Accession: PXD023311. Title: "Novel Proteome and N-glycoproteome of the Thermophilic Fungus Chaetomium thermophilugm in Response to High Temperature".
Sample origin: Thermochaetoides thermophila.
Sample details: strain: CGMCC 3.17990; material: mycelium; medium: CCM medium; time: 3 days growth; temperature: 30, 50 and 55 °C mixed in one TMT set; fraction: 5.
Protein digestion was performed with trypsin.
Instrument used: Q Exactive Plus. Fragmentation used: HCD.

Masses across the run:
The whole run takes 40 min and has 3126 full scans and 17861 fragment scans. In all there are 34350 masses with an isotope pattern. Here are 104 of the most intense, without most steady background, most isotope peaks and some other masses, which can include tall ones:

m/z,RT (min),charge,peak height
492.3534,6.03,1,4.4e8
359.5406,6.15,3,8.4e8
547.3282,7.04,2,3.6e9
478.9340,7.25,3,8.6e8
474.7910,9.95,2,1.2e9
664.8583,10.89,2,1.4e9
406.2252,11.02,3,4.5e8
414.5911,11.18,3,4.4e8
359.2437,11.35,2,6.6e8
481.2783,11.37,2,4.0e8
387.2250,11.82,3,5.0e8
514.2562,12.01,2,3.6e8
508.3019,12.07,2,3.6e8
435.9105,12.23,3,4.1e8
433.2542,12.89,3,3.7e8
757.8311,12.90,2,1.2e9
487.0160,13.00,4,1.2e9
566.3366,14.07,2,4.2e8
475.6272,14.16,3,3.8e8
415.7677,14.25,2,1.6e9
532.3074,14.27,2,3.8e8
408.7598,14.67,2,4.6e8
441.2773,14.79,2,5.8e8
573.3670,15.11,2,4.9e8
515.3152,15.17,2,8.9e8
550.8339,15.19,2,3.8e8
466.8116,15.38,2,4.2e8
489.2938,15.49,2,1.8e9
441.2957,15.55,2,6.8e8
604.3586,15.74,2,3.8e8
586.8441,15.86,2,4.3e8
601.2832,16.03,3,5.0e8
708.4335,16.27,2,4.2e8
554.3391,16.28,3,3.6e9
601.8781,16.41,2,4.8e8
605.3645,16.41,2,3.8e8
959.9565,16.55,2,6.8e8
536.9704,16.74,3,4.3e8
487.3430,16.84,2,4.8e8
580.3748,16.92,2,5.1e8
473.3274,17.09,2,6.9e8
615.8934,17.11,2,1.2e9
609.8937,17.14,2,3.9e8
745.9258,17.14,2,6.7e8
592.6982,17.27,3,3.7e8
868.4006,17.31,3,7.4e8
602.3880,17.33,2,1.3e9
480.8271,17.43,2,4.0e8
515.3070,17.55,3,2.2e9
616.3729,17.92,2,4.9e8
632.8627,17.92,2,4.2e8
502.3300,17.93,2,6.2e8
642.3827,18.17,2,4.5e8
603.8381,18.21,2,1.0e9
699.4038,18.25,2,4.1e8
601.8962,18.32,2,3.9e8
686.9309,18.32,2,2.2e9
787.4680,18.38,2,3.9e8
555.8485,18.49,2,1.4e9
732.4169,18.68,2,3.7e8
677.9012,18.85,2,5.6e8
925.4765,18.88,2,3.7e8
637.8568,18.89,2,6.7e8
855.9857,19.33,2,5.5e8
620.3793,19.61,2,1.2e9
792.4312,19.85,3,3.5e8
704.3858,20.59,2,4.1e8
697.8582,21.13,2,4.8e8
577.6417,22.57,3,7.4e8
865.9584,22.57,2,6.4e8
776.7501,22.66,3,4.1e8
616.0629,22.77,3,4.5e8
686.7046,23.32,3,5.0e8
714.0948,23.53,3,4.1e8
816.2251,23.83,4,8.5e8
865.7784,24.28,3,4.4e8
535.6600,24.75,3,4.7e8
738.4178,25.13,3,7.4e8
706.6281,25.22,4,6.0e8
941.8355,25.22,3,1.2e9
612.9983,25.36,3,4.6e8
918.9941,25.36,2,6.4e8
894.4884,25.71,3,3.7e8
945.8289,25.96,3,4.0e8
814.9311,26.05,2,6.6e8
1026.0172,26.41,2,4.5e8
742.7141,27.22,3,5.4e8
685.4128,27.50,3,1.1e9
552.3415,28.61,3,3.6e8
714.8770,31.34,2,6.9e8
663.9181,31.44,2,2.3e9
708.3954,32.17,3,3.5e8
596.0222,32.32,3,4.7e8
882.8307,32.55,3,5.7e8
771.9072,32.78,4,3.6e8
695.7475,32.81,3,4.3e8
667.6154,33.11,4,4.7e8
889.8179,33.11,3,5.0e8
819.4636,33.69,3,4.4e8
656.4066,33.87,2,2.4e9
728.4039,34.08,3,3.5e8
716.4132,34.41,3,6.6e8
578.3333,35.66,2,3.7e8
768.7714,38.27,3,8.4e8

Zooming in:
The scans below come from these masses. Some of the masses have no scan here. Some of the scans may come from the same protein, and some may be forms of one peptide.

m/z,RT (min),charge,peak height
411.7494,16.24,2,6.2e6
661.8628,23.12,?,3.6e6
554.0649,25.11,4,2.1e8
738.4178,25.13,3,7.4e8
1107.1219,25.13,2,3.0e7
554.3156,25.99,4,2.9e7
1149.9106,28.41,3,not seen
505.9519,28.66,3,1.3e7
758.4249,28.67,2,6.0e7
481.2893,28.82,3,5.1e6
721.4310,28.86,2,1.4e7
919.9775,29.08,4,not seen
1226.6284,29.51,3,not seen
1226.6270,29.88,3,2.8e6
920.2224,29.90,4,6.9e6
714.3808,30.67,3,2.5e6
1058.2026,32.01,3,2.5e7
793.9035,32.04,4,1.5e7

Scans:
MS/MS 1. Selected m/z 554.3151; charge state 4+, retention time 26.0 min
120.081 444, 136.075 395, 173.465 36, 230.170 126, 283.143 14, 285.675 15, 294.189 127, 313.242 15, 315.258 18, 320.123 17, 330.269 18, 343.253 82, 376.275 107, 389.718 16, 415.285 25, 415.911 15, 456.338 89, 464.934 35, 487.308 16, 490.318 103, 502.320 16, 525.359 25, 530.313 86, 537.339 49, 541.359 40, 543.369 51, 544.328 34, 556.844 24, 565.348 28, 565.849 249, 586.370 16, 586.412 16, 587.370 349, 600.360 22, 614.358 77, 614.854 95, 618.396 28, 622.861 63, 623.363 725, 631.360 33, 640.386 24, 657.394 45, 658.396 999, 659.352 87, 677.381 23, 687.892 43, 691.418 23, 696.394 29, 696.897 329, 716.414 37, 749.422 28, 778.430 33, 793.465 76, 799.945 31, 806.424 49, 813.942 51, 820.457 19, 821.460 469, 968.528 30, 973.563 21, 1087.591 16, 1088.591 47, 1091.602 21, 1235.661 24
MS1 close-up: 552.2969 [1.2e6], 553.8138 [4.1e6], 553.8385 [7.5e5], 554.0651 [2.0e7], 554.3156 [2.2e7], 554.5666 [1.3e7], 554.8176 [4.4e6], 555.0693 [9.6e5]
Ion assignments: 120.081 (imm(F)); 136.075 (imm(Y)); 230.170 (cleaved tag); 285.675 (y(3)-17^2+); 294.189 (y(3)^2+); 315.258 (a(1)); 320.123 (internal-FN[+0.9840]G); 343.253 (b(1)); 376.275 (y(1)); 415.285 (internal-GK[+229.1629]); 415.911 (y(7)^3+); 456.338 (b(2)); 464.934 (y(8)^3+); 487.308 (internal-K[+229.1629]E); 490.318 (y(2)); 525.359 (b(3)-18); 530.313 (internal-N[+0.9840]GK[+229.1629]); 537.339 (y(5)^2+); 543.369 (b(3)); 544.328 (internal-GK[+229.1629]E); 556.844 (y(6)-18^2+); 565.849 (y(6)^2+); 587.370 (y(3)); 614.358 (y(7)-18^2+); 614.854 (y(7)-17^2+); 623.363 (y(7)^2+); 640.386 (b(4)-18); 658.396 (b(4)); 659.352 (internal-N[+0.9840]GK[+229.1629]E); 677.381 (internal-FN[+0.9840]GK[+229.1629]); 687.892 (y(8)-18^2+); 696.897 (y(8)^2+); 716.414 (y(4)); 749.422 (b(9)^2+); 778.430 (y(9)^2+); 793.465 (a(5)); 813.942 (b(10)^2+); 821.460 (b(5)); 968.528 (b(6))
Peptide call: [+229.1629]-LISDYFN[+0.9840]GK[+229.1629]EPNK[+229.1629] via the M+1 peak (0.90)
Source protein: Heat shock protein 70-like protein (CTHT_0007430, G0RYP6, Chaetomium thermophilum)

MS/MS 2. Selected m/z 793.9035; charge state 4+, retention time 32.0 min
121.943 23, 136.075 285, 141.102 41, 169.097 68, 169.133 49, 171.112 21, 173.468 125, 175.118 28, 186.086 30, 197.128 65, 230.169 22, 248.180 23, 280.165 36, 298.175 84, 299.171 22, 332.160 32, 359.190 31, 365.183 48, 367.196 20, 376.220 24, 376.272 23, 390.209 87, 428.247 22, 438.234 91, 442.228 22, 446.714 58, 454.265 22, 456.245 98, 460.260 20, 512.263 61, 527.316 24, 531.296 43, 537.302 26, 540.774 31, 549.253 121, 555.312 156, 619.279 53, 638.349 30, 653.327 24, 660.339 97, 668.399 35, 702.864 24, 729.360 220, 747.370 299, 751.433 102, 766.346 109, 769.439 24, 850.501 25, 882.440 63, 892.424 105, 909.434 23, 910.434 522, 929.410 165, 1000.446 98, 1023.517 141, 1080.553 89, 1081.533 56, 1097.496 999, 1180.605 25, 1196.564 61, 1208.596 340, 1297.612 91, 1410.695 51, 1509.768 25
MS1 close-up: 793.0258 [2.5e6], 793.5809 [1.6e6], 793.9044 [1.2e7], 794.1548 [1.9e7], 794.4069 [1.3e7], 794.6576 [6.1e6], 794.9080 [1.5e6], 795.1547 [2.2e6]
Ion assignments: 136.075 (imm(Y)); 141.102 (internal-PA-28); 169.097 (internal-PA); 169.133 (internal-PV-28); 171.112 (internal-LG); 175.118 (y(1)); 186.086 (internal-GQ); 197.128 (internal-PV); 230.169 (cleaved tag); 280.165 (internal-PVT-18); 298.175 (internal-PVT); 299.171 (internal-LGQ); 332.160 (internal-PAY); 359.190 (internal-VTSA); 390.209 (y(3)); 456.245 (internal-PVTSA); 460.260 (b(2)); 531.296 (b(3)); 549.253 (y(9)^2+); 555.312 (internal-PVTSAV); 619.279 (y(5)); 660.339 (b(4)); 729.360 (b(5)-18); 747.370 (b(5)); 766.346 (y(6)); 882.440 (a(6)); 892.424 (b(6)-18); 910.434 (b(6)); 929.410 (y(7)); 1000.446 (y(8)); 1023.517 (b(7)); 1097.496 (y(9)); 1180.605 (a(9)); 1196.564 (y(10)); 1208.596 (b(9)); 1297.612 (y(11)); 1410.695 (y(12)); 1509.768 (y(13))
Peptide call: [+229.1629]-ETAESYLGQPVTSAVITVPAYFNDSQR (0.99)
Source protein: Heat shock protein 70-like protein (CTHT_0007430, G0RYP6, Chaetomium thermophilum)

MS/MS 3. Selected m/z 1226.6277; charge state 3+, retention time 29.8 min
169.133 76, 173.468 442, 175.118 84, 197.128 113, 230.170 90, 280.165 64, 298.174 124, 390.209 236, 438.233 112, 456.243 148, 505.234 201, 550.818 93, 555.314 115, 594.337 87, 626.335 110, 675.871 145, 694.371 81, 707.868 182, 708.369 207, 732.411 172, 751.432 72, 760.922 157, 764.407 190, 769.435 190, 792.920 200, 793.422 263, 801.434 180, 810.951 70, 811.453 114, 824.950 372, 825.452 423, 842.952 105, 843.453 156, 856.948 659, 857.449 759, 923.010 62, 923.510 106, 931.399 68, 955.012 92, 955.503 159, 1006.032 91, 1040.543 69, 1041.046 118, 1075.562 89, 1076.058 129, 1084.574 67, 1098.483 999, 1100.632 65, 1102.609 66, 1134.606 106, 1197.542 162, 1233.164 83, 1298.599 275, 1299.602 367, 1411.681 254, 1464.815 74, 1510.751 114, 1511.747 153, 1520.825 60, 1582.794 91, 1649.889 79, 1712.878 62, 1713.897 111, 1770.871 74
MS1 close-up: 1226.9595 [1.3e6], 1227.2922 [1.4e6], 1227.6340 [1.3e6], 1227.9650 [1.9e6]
Ion assignments: 175.118 (y(1)); 230.170 (cleaved tag); 280.165 (internal-PVT-18); 298.174 (internal-PVT); 390.209 (y(3)); 456.243 (internal-PVTSA); 505.234 (y(4)); 555.314 (internal-PVTSAV); 626.335 (b(7)^2+); 707.868 (b(8)^2+); 708.369 (b(8)^2+ isotope); 764.407 (b(9)^2+); 792.920 (b(10)^2+); 793.422 (b(10)^2+ isotope); 856.948 (b(11)^2+); 857.449 (b(11)^2+ isotope); 955.012 (b(13)^2+); 1040.543 (b(15)-17^2+); 1041.046 (b(15)-17^2+ isotope); 1075.562 (b(16)-18^2+); 1076.058 (b(16)-18^2+ isotope); 1084.574 (b(16)^2+); 1098.483 (y(9)); 1100.632 (b(6)-64); 1197.542 (y(10)); 1298.599 (y(11)); 1299.602 (y(11) isotope); 1411.681 (y(12)); 1510.751 (y(13)); 1511.747 (y(13) isotope); 1520.825 (b(24)-18^2+); 1712.878 (b(11))
Peptide call: [+229.1629]-M[+15.9949]K[+229.1629]ETAESYLGQPVTSAVITVPAYFN[+0.9840]DSQR (0.95)
Source protein: Heat shock protein 70-like protein (CTHT_0007430, G0RYP6, Chaetomium thermophilum)

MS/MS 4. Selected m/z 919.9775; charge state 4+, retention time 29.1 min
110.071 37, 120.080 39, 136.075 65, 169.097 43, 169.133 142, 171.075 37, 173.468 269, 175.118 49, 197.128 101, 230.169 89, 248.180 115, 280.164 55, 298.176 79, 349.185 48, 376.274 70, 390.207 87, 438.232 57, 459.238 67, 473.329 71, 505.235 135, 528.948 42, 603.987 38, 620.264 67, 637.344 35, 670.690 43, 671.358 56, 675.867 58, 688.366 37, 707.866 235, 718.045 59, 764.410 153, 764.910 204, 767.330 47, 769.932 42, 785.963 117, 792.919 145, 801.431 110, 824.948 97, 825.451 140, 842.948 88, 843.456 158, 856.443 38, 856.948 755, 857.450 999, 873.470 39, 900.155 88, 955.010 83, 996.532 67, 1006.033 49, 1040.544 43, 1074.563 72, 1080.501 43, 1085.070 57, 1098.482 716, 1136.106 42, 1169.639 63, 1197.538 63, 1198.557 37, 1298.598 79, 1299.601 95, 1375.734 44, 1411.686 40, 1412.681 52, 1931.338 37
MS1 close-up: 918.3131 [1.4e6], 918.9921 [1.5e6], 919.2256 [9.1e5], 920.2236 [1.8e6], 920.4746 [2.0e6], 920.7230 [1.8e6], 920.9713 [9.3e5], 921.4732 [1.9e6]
Against scan 3, the neutral mass is about 0.98 Da lighter. The peaks in common include that scan's b(8)^2+, b(9)^2+, b(10)^2+, b(11)^2+, b(13)^2+, y(1), y(3) and y(4).
Ion assignments: 120.080 (imm(F)); 136.075 (imm(Y)); 175.118 (y(1)); 230.169 (cleaved tag); 280.164 (internal-PVT-18); 298.176 (internal-PVT); 390.207 (y(3)); 505.235 (y(4)); 707.866 (b(8)^2+); 764.410 (b(9)^2+); 764.910 (b(9)^2+ isotope); 792.919 (b(10)^2+); 856.948 (b(11)^2+); 857.450 (b(11)^2+ isotope); 955.010 (b(13)^2+); 996.532 (b(14)-18^2+); 1040.544 (b(15)-17^2+)
Peptide call: [+229.1629]-M[+15.9949]K[+229.1629]ETAESYLGQPVTSAVITVPAYFNDSQR (0.90)
Source protein: Heat shock protein 70-like protein (CTHT_0007430, G0RYP6, Chaetomium thermophilum)

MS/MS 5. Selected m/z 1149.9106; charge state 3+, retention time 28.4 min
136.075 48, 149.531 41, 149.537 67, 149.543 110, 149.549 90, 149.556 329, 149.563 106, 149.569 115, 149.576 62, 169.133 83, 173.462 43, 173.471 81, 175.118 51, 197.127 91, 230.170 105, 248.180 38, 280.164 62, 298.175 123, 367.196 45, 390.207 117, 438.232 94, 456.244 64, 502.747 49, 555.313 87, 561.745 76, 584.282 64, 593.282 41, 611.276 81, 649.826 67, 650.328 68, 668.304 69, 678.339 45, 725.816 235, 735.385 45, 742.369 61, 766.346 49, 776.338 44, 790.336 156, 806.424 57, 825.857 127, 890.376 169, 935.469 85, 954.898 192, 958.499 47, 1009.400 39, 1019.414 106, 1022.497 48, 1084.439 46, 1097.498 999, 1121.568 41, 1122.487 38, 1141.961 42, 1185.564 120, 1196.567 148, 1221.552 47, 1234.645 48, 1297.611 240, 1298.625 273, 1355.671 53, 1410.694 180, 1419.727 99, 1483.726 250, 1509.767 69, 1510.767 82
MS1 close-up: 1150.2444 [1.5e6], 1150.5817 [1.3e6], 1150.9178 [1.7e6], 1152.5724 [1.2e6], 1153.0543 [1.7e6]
Against scan 4, this peptide measures about 229.17 Da lighter. Shared peaks include that scan's y(1) and y(3). Shifted by that mass, divided by the ion's charge: that scan's b(8)^2+ to 593.282, b(9)^2+ to 649.826, b(10)^2+ to 678.339, b(11)^2+ to 742.369.
Ion assignments: 136.075 (imm(Y)); 169.133 (internal-PV-28); 175.118 (y(1)); 197.127 (internal-PV); 230.170 (cleaved tag); 280.164 (internal-PVT-18); 298.175 (internal-PVT); 390.207 (y(3)); 456.244 (internal-PVTSA); 502.747 (b(7)-18^2+); 555.313 (internal-PVTSAV); 584.282 (b(8)-18^2+); 593.282 (b(8)^2+); 649.826 (b(9)^2+); 650.328 (b(9)^2+ isotope); 678.339 (b(10)^2+); 735.385 (b(4)); 742.369 (b(11)^2+); 766.346 (y(6)); 806.424 (b(5)); 935.469 (b(6)); 958.499 (b(7)-64); 1022.497 (b(7)); 1097.498 (y(9)); 1121.568 (b(8)-64); 1185.564 (b(8)); 1196.567 (y(10)); 1234.645 (b(9)-64); 1297.611 (y(11)); 1298.625 (y(11) isotope); 1355.671 (b(10)); 1410.694 (y(12)); 1419.727 (b(11)-64); 1483.726 (b(11)); 1509.767 (y(13)); 1510.767 (y(13) isotope)
Peptide call: M[+15.9949]K[+229.1629]ETAESYLGQPVTSAVITVPAYFNDSQR (0.99)
Source protein: Heat shock protein 70-like protein (CTHT_0007430, G0RYP6, Chaetomium thermophilum)

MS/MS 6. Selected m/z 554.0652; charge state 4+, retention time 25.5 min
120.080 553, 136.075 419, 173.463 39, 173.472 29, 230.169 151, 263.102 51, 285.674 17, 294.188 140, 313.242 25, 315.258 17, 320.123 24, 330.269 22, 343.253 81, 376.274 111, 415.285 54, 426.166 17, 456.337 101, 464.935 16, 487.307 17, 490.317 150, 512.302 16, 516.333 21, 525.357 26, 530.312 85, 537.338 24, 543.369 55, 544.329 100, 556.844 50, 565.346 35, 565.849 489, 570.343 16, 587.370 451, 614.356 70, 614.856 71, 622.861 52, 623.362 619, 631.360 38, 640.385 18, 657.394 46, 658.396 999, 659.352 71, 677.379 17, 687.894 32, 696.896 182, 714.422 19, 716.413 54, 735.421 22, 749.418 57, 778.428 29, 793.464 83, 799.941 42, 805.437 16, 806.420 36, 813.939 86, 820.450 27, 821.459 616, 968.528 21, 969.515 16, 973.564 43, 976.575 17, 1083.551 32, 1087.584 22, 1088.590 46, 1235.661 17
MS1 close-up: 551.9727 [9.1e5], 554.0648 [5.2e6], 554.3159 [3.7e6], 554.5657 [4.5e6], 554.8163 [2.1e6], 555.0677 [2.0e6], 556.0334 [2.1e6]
Ion assignments: 120.080 (imm(F)); 136.075 (imm(Y)); 230.169 (cleaved tag); 263.102 (internal-FN[+0.9840]); 285.674 (y(3)-17^2+); 294.188 (y(3)^2+); 315.258 (a(1)); 320.123 (internal-FN[+0.9840]G); 343.253 (b(1)); 376.274 (y(1)); 415.285 (internal-GK[+229.1629]); 426.166 (internal-DYF); 456.337 (b(2)); 464.935 (y(8)^3+); 487.307 (internal-K[+229.1629]E); 490.317 (y(2)); 525.357 (b(3)-18); 530.312 (internal-N[+0.9840]GK[+229.1629]); 537.338 (y(5)^2+); 543.369 (b(3)); 544.329 (internal-GK[+229.1629]E); 556.844 (y(6)-18^2+); 565.849 (y(6)^2+); 570.343 (y(3)-17); 587.370 (y(3)); 614.356 (y(7)-18^2+); 614.856 (y(7)-18^2+ isotope); 623.362 (y(7)^2+); 640.385 (b(4)-18); 658.396 (b(4)); 659.352 (internal-N[+0.9840]GK[+229.1629]E); 677.379 (internal-FN[+0.9840]GK[+229.1629]); 687.894 (y(8)-18^2+); 696.896 (y(8)^2+); 716.413 (y(4)); 749.418 (b(9)^2+); 778.428 (y(9)^2+); 793.464 (a(5)); 813.939 (b(10)^2+); 821.459 (b(5)); 968.528 (b(6)); 1083.551 (b(7))
Peptide call: [+229.1629]-LISDYFN[+0.9840]GK[+229.1629]EPNK[+229.1629] (0.99)
Source protein: Heat shock protein 70-like protein (CTHT_0007430, G0RYP6, Chaetomium thermophilum)

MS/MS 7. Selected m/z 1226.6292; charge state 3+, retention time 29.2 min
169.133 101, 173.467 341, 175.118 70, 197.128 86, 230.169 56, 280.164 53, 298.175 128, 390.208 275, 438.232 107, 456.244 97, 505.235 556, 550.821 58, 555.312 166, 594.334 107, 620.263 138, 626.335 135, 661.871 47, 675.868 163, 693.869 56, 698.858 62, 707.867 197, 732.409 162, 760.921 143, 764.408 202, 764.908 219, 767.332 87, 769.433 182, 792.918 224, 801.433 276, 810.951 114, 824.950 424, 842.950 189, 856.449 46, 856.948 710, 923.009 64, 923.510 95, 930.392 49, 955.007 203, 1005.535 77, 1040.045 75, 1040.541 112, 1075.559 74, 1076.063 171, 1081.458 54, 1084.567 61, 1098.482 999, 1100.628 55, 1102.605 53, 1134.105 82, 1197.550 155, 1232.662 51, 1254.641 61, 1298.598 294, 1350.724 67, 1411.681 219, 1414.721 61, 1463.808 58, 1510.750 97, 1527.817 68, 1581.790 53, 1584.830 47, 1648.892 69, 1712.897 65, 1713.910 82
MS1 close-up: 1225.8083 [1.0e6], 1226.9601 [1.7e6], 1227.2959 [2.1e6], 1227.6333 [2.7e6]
Same precursor as scan 3. Recurring here: scan 3's y(1), y(3), y(4), y(9), y(10), y(11), y(12) and y(13).
Ion assignments: 169.133 (internal-PV-28); 175.118 (y(1)); 197.128 (internal-PV); 230.169 (cleaved tag); 280.164 (internal-PVT-18); 298.175 (internal-PVT); 390.208 (y(3)); 456.244 (internal-PVTSA); 505.235 (y(4)); 555.312 (internal-PVTSAV); 620.263 (y(5)); 626.335 (b(7)^2+); 698.858 (b(8)-18^2+); 707.867 (b(8)^2+); 764.408 (b(9)^2+); 764.908 (b(9)^2+ isotope); 767.332 (y(6)); 792.918 (b(10)^2+); 856.948 (b(11)^2+); 930.392 (y(7)); 955.007 (b(13)^2+); 1005.535 (b(14)^2+); 1040.045 (b(15)-18^2+); 1040.541 (b(15)-17^2+); 1075.559 (b(16)-18^2+); 1076.063 (b(16)-17^2+); 1081.458 (y(9)-17); 1084.567 (b(16)^2+); 1098.482 (y(9)); 1100.628 (b(6)-64); 1134.105 (b(17)^2+); 1197.550 (y(10)); 1232.662 (b(19)-17^2+); 1298.598 (y(11)); 1350.724 (b(8)-64); 1411.681 (y(12)); 1414.721 (b(8)); 1463.808 (b(9)-64); 1510.750 (y(13)); 1527.817 (b(9)); 1581.790 (y(14)); 1584.830 (b(10)); 1648.892 (b(11)-64); 1712.897 (b(11)); 1713.910 (b(11) isotope)
Peptide call: [+229.1629]-M[+15.9949]K[+229.1629]ETAESYLGQPVTSAVITVPAYFN[+0.9840]DSQR (0.99)
Source protein: Heat shock protein 70-like protein (CTHT_0007430, G0RYP6, Chaetomium thermophilum)

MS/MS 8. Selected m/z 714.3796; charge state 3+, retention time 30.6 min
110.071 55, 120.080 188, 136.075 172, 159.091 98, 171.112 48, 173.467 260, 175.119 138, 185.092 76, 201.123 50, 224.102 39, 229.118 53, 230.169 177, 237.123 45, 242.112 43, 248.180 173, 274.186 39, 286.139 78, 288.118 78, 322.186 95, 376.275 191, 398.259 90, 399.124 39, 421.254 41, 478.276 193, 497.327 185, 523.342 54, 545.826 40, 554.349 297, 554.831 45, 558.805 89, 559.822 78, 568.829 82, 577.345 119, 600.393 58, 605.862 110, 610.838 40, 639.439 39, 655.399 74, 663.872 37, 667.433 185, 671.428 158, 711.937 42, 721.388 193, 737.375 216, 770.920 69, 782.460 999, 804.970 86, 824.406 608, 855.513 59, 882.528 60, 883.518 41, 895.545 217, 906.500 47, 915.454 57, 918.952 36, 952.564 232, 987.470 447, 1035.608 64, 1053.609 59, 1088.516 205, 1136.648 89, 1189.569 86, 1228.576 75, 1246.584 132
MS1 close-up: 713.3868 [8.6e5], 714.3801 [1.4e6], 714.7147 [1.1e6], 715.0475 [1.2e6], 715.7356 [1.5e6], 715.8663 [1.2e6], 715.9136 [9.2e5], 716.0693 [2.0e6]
Ion assignments: 120.080 (imm(F)); 136.075 (imm(Y)); 171.112 (internal-AV); 175.119 (y(1)); 201.123 (internal-ID-28); 229.118 (internal-ID); 230.169 (cleaved tag); 286.139 (internal-GID); 322.186 (y(2)); 398.259 (b(2)); 421.254 (y(3)); 478.276 (y(4)); 497.327 (b(3)); 554.349 (b(4)); 577.345 (y(5)); 639.439 (a(5)); 667.433 (b(5)); 737.375 (y(6)); 782.460 (b(6)); 824.406 (y(7)); 895.545 (b(7)); 952.564 (b(8)); 987.470 (y(8)); 1035.608 (b(9)-18); 1053.609 (b(9)); 1088.516 (y(9)); 1136.648 (b(10)-18); 1189.569 (y(10)); 1228.576 (y(11)-18); 1246.584 (y(11))
Peptide call: [+229.1629]-PAVGIDLGTTYSC[+57.0215]VGVFR (0.99)
Source protein: Heat shock protein 70-like protein (CTHT_0007430, G0RYP6, Chaetomium thermophilum)

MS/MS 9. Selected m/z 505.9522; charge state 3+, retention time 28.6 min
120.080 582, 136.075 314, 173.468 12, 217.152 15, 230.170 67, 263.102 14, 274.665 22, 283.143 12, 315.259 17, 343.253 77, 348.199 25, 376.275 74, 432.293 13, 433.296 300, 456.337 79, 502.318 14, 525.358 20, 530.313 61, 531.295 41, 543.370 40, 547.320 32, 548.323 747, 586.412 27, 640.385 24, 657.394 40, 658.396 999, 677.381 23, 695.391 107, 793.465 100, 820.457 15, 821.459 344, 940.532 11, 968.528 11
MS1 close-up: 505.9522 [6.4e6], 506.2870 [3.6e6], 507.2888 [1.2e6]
Compared with scan 6, this peptide measures about 697.40 Da lighter. Shared peaks include that scan's b(1), b(2), b(3), b(4), b(5), b(6) and y(1). Shifted by that mass, divided by the ion's charge: that scan's y(6)^2+ to 217.152 (y(2)^2+ here), y(7)^2+ to 274.665 (y(3)^2+ here), y(8)^2+ to 348.199 (y(4)^2+ here).
Ion assignments: 120.080 (imm(F)); 136.075 (imm(Y)); 217.152 (y(2)^2+); 230.170 (cleaved tag); 263.102 (internal-FN[+0.9840]); 274.665 (y(3)^2+); 315.259 (a(1)); 343.253 (b(1)); 348.199 (y(4)^2+); 376.275 (y(1)); 433.296 (y(2)); 456.337 (b(2)); 525.358 (b(3)-18); 530.313 (y(3)-18); 531.295 (y(3)-17); 543.370 (b(3)); 548.323 (y(3)); 640.385 (b(4)-18); 658.396 (b(4)); 677.381 (y(4)-18); 695.391 (y(4)); 793.465 (a(5)); 821.459 (b(5)); 940.532 (a(6)); 968.528 (b(6))
Peptide call: [+229.1629]-LISDYFN[+0.9840]GK[+229.1629] (0.99)
Source protein: Heat shock protein 70-like protein (CTHT_0007430, G0RYP6, Chaetomium thermophilum)

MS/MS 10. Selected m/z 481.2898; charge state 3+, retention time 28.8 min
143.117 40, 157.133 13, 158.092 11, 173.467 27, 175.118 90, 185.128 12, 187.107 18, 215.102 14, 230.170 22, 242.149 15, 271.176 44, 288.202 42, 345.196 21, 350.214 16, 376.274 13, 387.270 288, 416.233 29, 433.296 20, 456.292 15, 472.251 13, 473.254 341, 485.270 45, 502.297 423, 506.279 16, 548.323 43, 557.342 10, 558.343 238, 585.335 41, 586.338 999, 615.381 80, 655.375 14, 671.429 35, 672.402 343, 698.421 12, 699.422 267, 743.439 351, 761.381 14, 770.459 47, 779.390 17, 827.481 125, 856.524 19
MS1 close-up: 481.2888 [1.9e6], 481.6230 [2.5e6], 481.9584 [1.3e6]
Ion assignments: 157.133 (internal-IA-28); 158.092 (y(1)-17); 175.118 (y(1)); 185.128 (internal-IA); 187.107 (internal-N[+0.9840]V-28); 215.102 (internal-N[+0.9840]V); 230.170 (cleaved tag); 242.149 (internal-AGL); 271.176 (y(2)-17); 288.202 (y(2)); 345.196 (b(1)); 387.270 (y(3)); 416.233 (b(2)); 473.254 (b(3)); 485.270 (y(4)-17); 502.297 (y(4)); 558.343 (a(4)); 586.338 (b(4)); 615.381 (y(5)); 655.375 (y(6)-17); 671.429 (a(5)); 672.402 (y(6)); 699.422 (b(5)); 743.439 (y(7)); 770.459 (b(6)); 827.481 (b(7)); 856.524 (y(8))
Peptide call: [+229.1629]-DAGLIAGLN[+0.9840]VLR (0.99)
Source protein: Heat shock protein 70-like protein (CTHT_0007430, G0RYP6, Chaetomium thermophilum)

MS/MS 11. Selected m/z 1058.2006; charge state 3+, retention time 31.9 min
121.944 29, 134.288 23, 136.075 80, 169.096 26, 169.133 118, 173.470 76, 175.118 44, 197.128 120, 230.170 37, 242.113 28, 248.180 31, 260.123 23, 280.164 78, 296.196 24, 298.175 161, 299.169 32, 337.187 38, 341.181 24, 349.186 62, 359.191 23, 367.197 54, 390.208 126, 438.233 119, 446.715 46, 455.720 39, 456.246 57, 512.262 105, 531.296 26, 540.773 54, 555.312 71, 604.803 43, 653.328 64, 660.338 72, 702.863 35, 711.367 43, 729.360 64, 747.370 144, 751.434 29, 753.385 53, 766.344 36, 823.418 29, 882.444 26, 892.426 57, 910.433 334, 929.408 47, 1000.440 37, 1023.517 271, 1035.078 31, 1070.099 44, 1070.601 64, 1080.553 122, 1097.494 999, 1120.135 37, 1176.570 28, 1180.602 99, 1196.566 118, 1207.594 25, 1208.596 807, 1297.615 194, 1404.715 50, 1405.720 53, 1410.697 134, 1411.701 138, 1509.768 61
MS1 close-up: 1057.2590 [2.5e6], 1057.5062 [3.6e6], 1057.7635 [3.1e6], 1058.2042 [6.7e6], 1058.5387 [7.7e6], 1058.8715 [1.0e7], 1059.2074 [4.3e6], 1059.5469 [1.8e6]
Same neutral mass as scan 2, in a different charge state and at about the same time. Recurring here: that scan's y(6), y(7), y(8), y(9), y(10), y(11), y(12) and y(13).
Ion assignments: 136.075 (imm(Y)); 169.096 (internal-PA); 169.133 (internal-PV-28); 175.118 (y(1)); 197.128 (internal-PV); 230.170 (cleaved tag); 242.113 (internal-TSA-18); 260.123 (internal-TSA); 280.164 (internal-PVT-18); 298.175 (internal-PVT); 299.169 (internal-LGQ); 359.191 (internal-VTSA); 390.208 (y(3)); 456.246 (internal-PVTSA); 531.296 (b(3)); 555.312 (internal-PVTSAV); 660.338 (b(4)); 729.360 (b(5)-18); 747.370 (b(5)); 766.344 (y(6)); 882.444 (a(6)); 892.426 (b(6)-18); 910.433 (b(6)); 929.408 (y(7)); 1000.440 (y(8)); 1023.517 (b(7)); 1097.494 (y(9)); 1180.602 (a(9)); 1196.566 (y(10)); 1208.596 (b(9)); 1297.615 (y(11)); 1404.715 (b(11)); 1405.720 (b(11) isotope); 1410.697 (y(12)); 1411.701 (y(12) isotope); 1509.768 (y(13))
Peptide call: [+229.1629]-ETAESYLGQPVTSAVITVPAYFNDSQR (0.99)
Source protein: Heat shock protein 70-like protein (CTHT_0007430, G0RYP6, Chaetomium thermophilum)

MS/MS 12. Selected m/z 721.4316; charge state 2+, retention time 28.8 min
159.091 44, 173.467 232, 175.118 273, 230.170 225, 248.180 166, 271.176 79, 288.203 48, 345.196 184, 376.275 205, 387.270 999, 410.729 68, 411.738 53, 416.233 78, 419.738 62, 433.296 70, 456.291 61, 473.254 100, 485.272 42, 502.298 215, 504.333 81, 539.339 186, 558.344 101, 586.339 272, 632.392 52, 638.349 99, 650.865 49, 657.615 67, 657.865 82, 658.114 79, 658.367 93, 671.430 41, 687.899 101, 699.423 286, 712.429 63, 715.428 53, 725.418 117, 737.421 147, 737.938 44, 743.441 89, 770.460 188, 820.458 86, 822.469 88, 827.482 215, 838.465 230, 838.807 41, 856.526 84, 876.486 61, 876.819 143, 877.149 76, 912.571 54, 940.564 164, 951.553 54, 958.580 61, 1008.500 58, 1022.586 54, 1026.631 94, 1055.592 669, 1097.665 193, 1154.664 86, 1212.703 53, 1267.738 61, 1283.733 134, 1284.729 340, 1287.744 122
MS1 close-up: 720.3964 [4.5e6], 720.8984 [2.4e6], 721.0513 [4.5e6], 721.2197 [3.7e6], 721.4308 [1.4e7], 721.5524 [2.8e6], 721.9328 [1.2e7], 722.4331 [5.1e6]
Same neutral mass as scan 10, in a different charge state and at about the same time. Shared peaks include that scan's b(6), b(7), y(1), y(2), y(3), y(4), y(7) and y(8).
Ion assignments: 175.118 (y(1)); 230.170 (cleaved tag); 271.176 (y(2)-17); 288.203 (y(2)); 345.196 (b(1)); 387.270 (y(3)); 416.233 (b(2)); 473.254 (b(3)); 485.272 (y(4)-17); 502.298 (y(4)); 558.344 (a(4)); 586.339 (b(4)); 671.430 (a(5)); 699.423 (b(5)); 712.429 (precursor-18^2+); 743.441 (y(7)); 770.460 (b(6)); 827.482 (b(7)); 856.526 (y(8)); 912.571 (a(8)); 940.564 (b(8)); 1026.631 (y(10)); 1055.592 (b(9)); 1097.665 (y(11)); 1154.664 (b(10)); 1267.738 (b(11))
Peptide call: [+229.1629]-DAGLIAGLN[+0.9840]VLR (0.99)
Source protein: Heat shock protein 70-like protein (CTHT_0007430, G0RYP6, Chaetomium thermophilum)

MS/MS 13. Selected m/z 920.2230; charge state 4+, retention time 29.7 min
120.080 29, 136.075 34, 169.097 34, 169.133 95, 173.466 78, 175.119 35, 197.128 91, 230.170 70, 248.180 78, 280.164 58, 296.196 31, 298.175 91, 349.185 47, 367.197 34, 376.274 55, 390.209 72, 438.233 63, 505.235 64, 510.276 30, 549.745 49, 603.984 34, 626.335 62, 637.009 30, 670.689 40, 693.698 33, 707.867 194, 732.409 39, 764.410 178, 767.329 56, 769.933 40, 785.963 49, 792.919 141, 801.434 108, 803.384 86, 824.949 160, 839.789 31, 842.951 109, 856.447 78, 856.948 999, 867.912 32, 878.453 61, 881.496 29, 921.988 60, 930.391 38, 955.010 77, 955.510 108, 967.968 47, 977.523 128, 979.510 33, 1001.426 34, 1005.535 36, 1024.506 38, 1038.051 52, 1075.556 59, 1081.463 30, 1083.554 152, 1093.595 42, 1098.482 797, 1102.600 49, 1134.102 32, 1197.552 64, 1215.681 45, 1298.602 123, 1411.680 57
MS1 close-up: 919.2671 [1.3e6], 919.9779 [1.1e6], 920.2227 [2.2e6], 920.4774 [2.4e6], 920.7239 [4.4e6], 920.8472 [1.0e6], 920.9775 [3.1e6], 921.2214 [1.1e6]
The same neutral mass as scan 3, at another charge and at about the same time. Recurring here: that scan's b(13)^2+, y(1), y(3), y(4), y(9), y(10), y(11) and y(12).
Ion assignments: 120.080 (imm(F)); 136.075 (imm(Y)); 169.097 (internal-PA); 169.133 (internal-PV-28); 175.119 (y(1)); 197.128 (internal-PV); 230.170 (cleaved tag); 280.164 (internal-PVT-18); 298.175 (internal-PVT); 390.209 (y(3)); 505.235 (y(4)); 549.745 (y(9)^2+); 626.335 (b(7)^2+); 707.867 (b(8)^2+); 764.410 (b(9)^2+); 767.329 (y(6)); 792.919 (b(10)^2+); 856.948 (b(11)^2+); 930.391 (y(7)); 955.010 (b(13)^2+); 955.510 (b(13)^2+ isotope); 1001.426 (y(8)); 1005.535 (b(14)^2+); 1075.556 (b(16)-18^2+); 1081.463 (y(9)-17); 1098.482 (y(9)); 1134.102 (b(17)^2+); 1197.552 (y(10)); 1298.602 (y(11)); 1411.680 (y(12))
Peptide call: [+229.1629]-M[+15.9949]K[+229.1629]ETAESYLGQPVTSAVITVPAYFN[+0.9840]DSQR (0.98)
Source protein: Heat shock protein 70-like protein (CTHT_0007430, G0RYP6, Chaetomium thermophilum)

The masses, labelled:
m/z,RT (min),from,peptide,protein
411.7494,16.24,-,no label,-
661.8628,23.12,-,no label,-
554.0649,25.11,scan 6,[+229.1629]-LISDYFN[+0.9840]GK[+229.1629]EPNK[+229.1629],Heat shock protein 70-like protein (G0RYP6)
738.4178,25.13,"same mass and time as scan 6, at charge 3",[+229.1629]-LISDYFN[+0.9840]GK[+229.1629]EPNK[+229.1629],Heat shock protein 70-like protein (G0RYP6)
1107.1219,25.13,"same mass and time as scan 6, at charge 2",[+229.1629]-LISDYFN[+0.9840]GK[+229.1629]EPNK[+229.1629],Heat shock protein 70-like protein (G0RYP6)
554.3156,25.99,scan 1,[+229.1629]-LISDYFN[+0.9840]GK[+229.1629]EPNK[+229.1629] via the M+1 peak,Heat shock protein 70-like protein (G0RYP6)
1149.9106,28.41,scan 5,M[+15.9949]K[+229.1629]ETAESYLGQPVTSAVITVPAYFNDSQR,Heat shock protein 70-like protein (G0RYP6)
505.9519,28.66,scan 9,[+229.1629]-LISDYFN[+0.9840]GK[+229.1629],Heat shock protein 70-like protein (G0RYP6)
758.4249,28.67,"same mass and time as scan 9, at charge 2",[+229.1629]-LISDYFN[+0.9840]GK[+229.1629],Heat shock protein 70-like protein (G0RYP6)
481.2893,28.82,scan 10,[+229.1629]-DAGLIAGLN[+0.9840]VLR,Heat shock protein 70-like protein (G0RYP6)
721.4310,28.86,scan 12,[+229.1629]-DAGLIAGLN[+0.9840]VLR,Heat shock protein 70-like protein (G0RYP6)
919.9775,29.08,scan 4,[+229.1629]-M[+15.9949]K[+229.1629]ETAESYLGQPVTSAVITVPAYFNDSQR,Heat shock protein 70-like protein (G0RYP6)
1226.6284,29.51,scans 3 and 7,[+229.1629]-M[+15.9949]K[+229.1629]ETAESYLGQPVTSAVITVPAYFN[+0.9840]DSQR,Heat shock protein 70-like protein (G0RYP6)
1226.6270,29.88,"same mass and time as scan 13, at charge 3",[+229.1629]-M[+15.9949]K[+229.1629]ETAESYLGQPVTSAVITVPAYFN[+0.9840]DSQR,Heat shock protein 70-like protein (G0RYP6)
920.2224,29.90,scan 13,[+229.1629]-M[+15.9949]K[+229.1629]ETAESYLGQPVTSAVITVPAYFN[+0.9840]DSQR,Heat shock protein 70-like protein (G0RYP6)
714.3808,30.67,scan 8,[+229.1629]-PAVGIDLGTTYSC[+57.0215]VGVFR,Heat shock protein 70-like protein (G0RYP6)
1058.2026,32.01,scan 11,[+229.1629]-ETAESYLGQPVTSAVITVPAYFNDSQR,Heat shock protein 70-like protein (G0RYP6)
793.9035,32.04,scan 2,[+229.1629]-ETAESYLGQPVTSAVITVPAYFNDSQR,Heat shock protein 70-like protein (G0RYP6)

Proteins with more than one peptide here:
- Scans 1, 2, 3, 4, 5, 6, 7, 8, 9, 10, 11, 12 and 13: 6 peptides of Heat shock protein 70-like protein (CTHT_0007430, G0RYP6, Chaetomium thermophilum). These scans cover residues 3-20, 125-153, 158-169 and 347-359 of its 649 residues.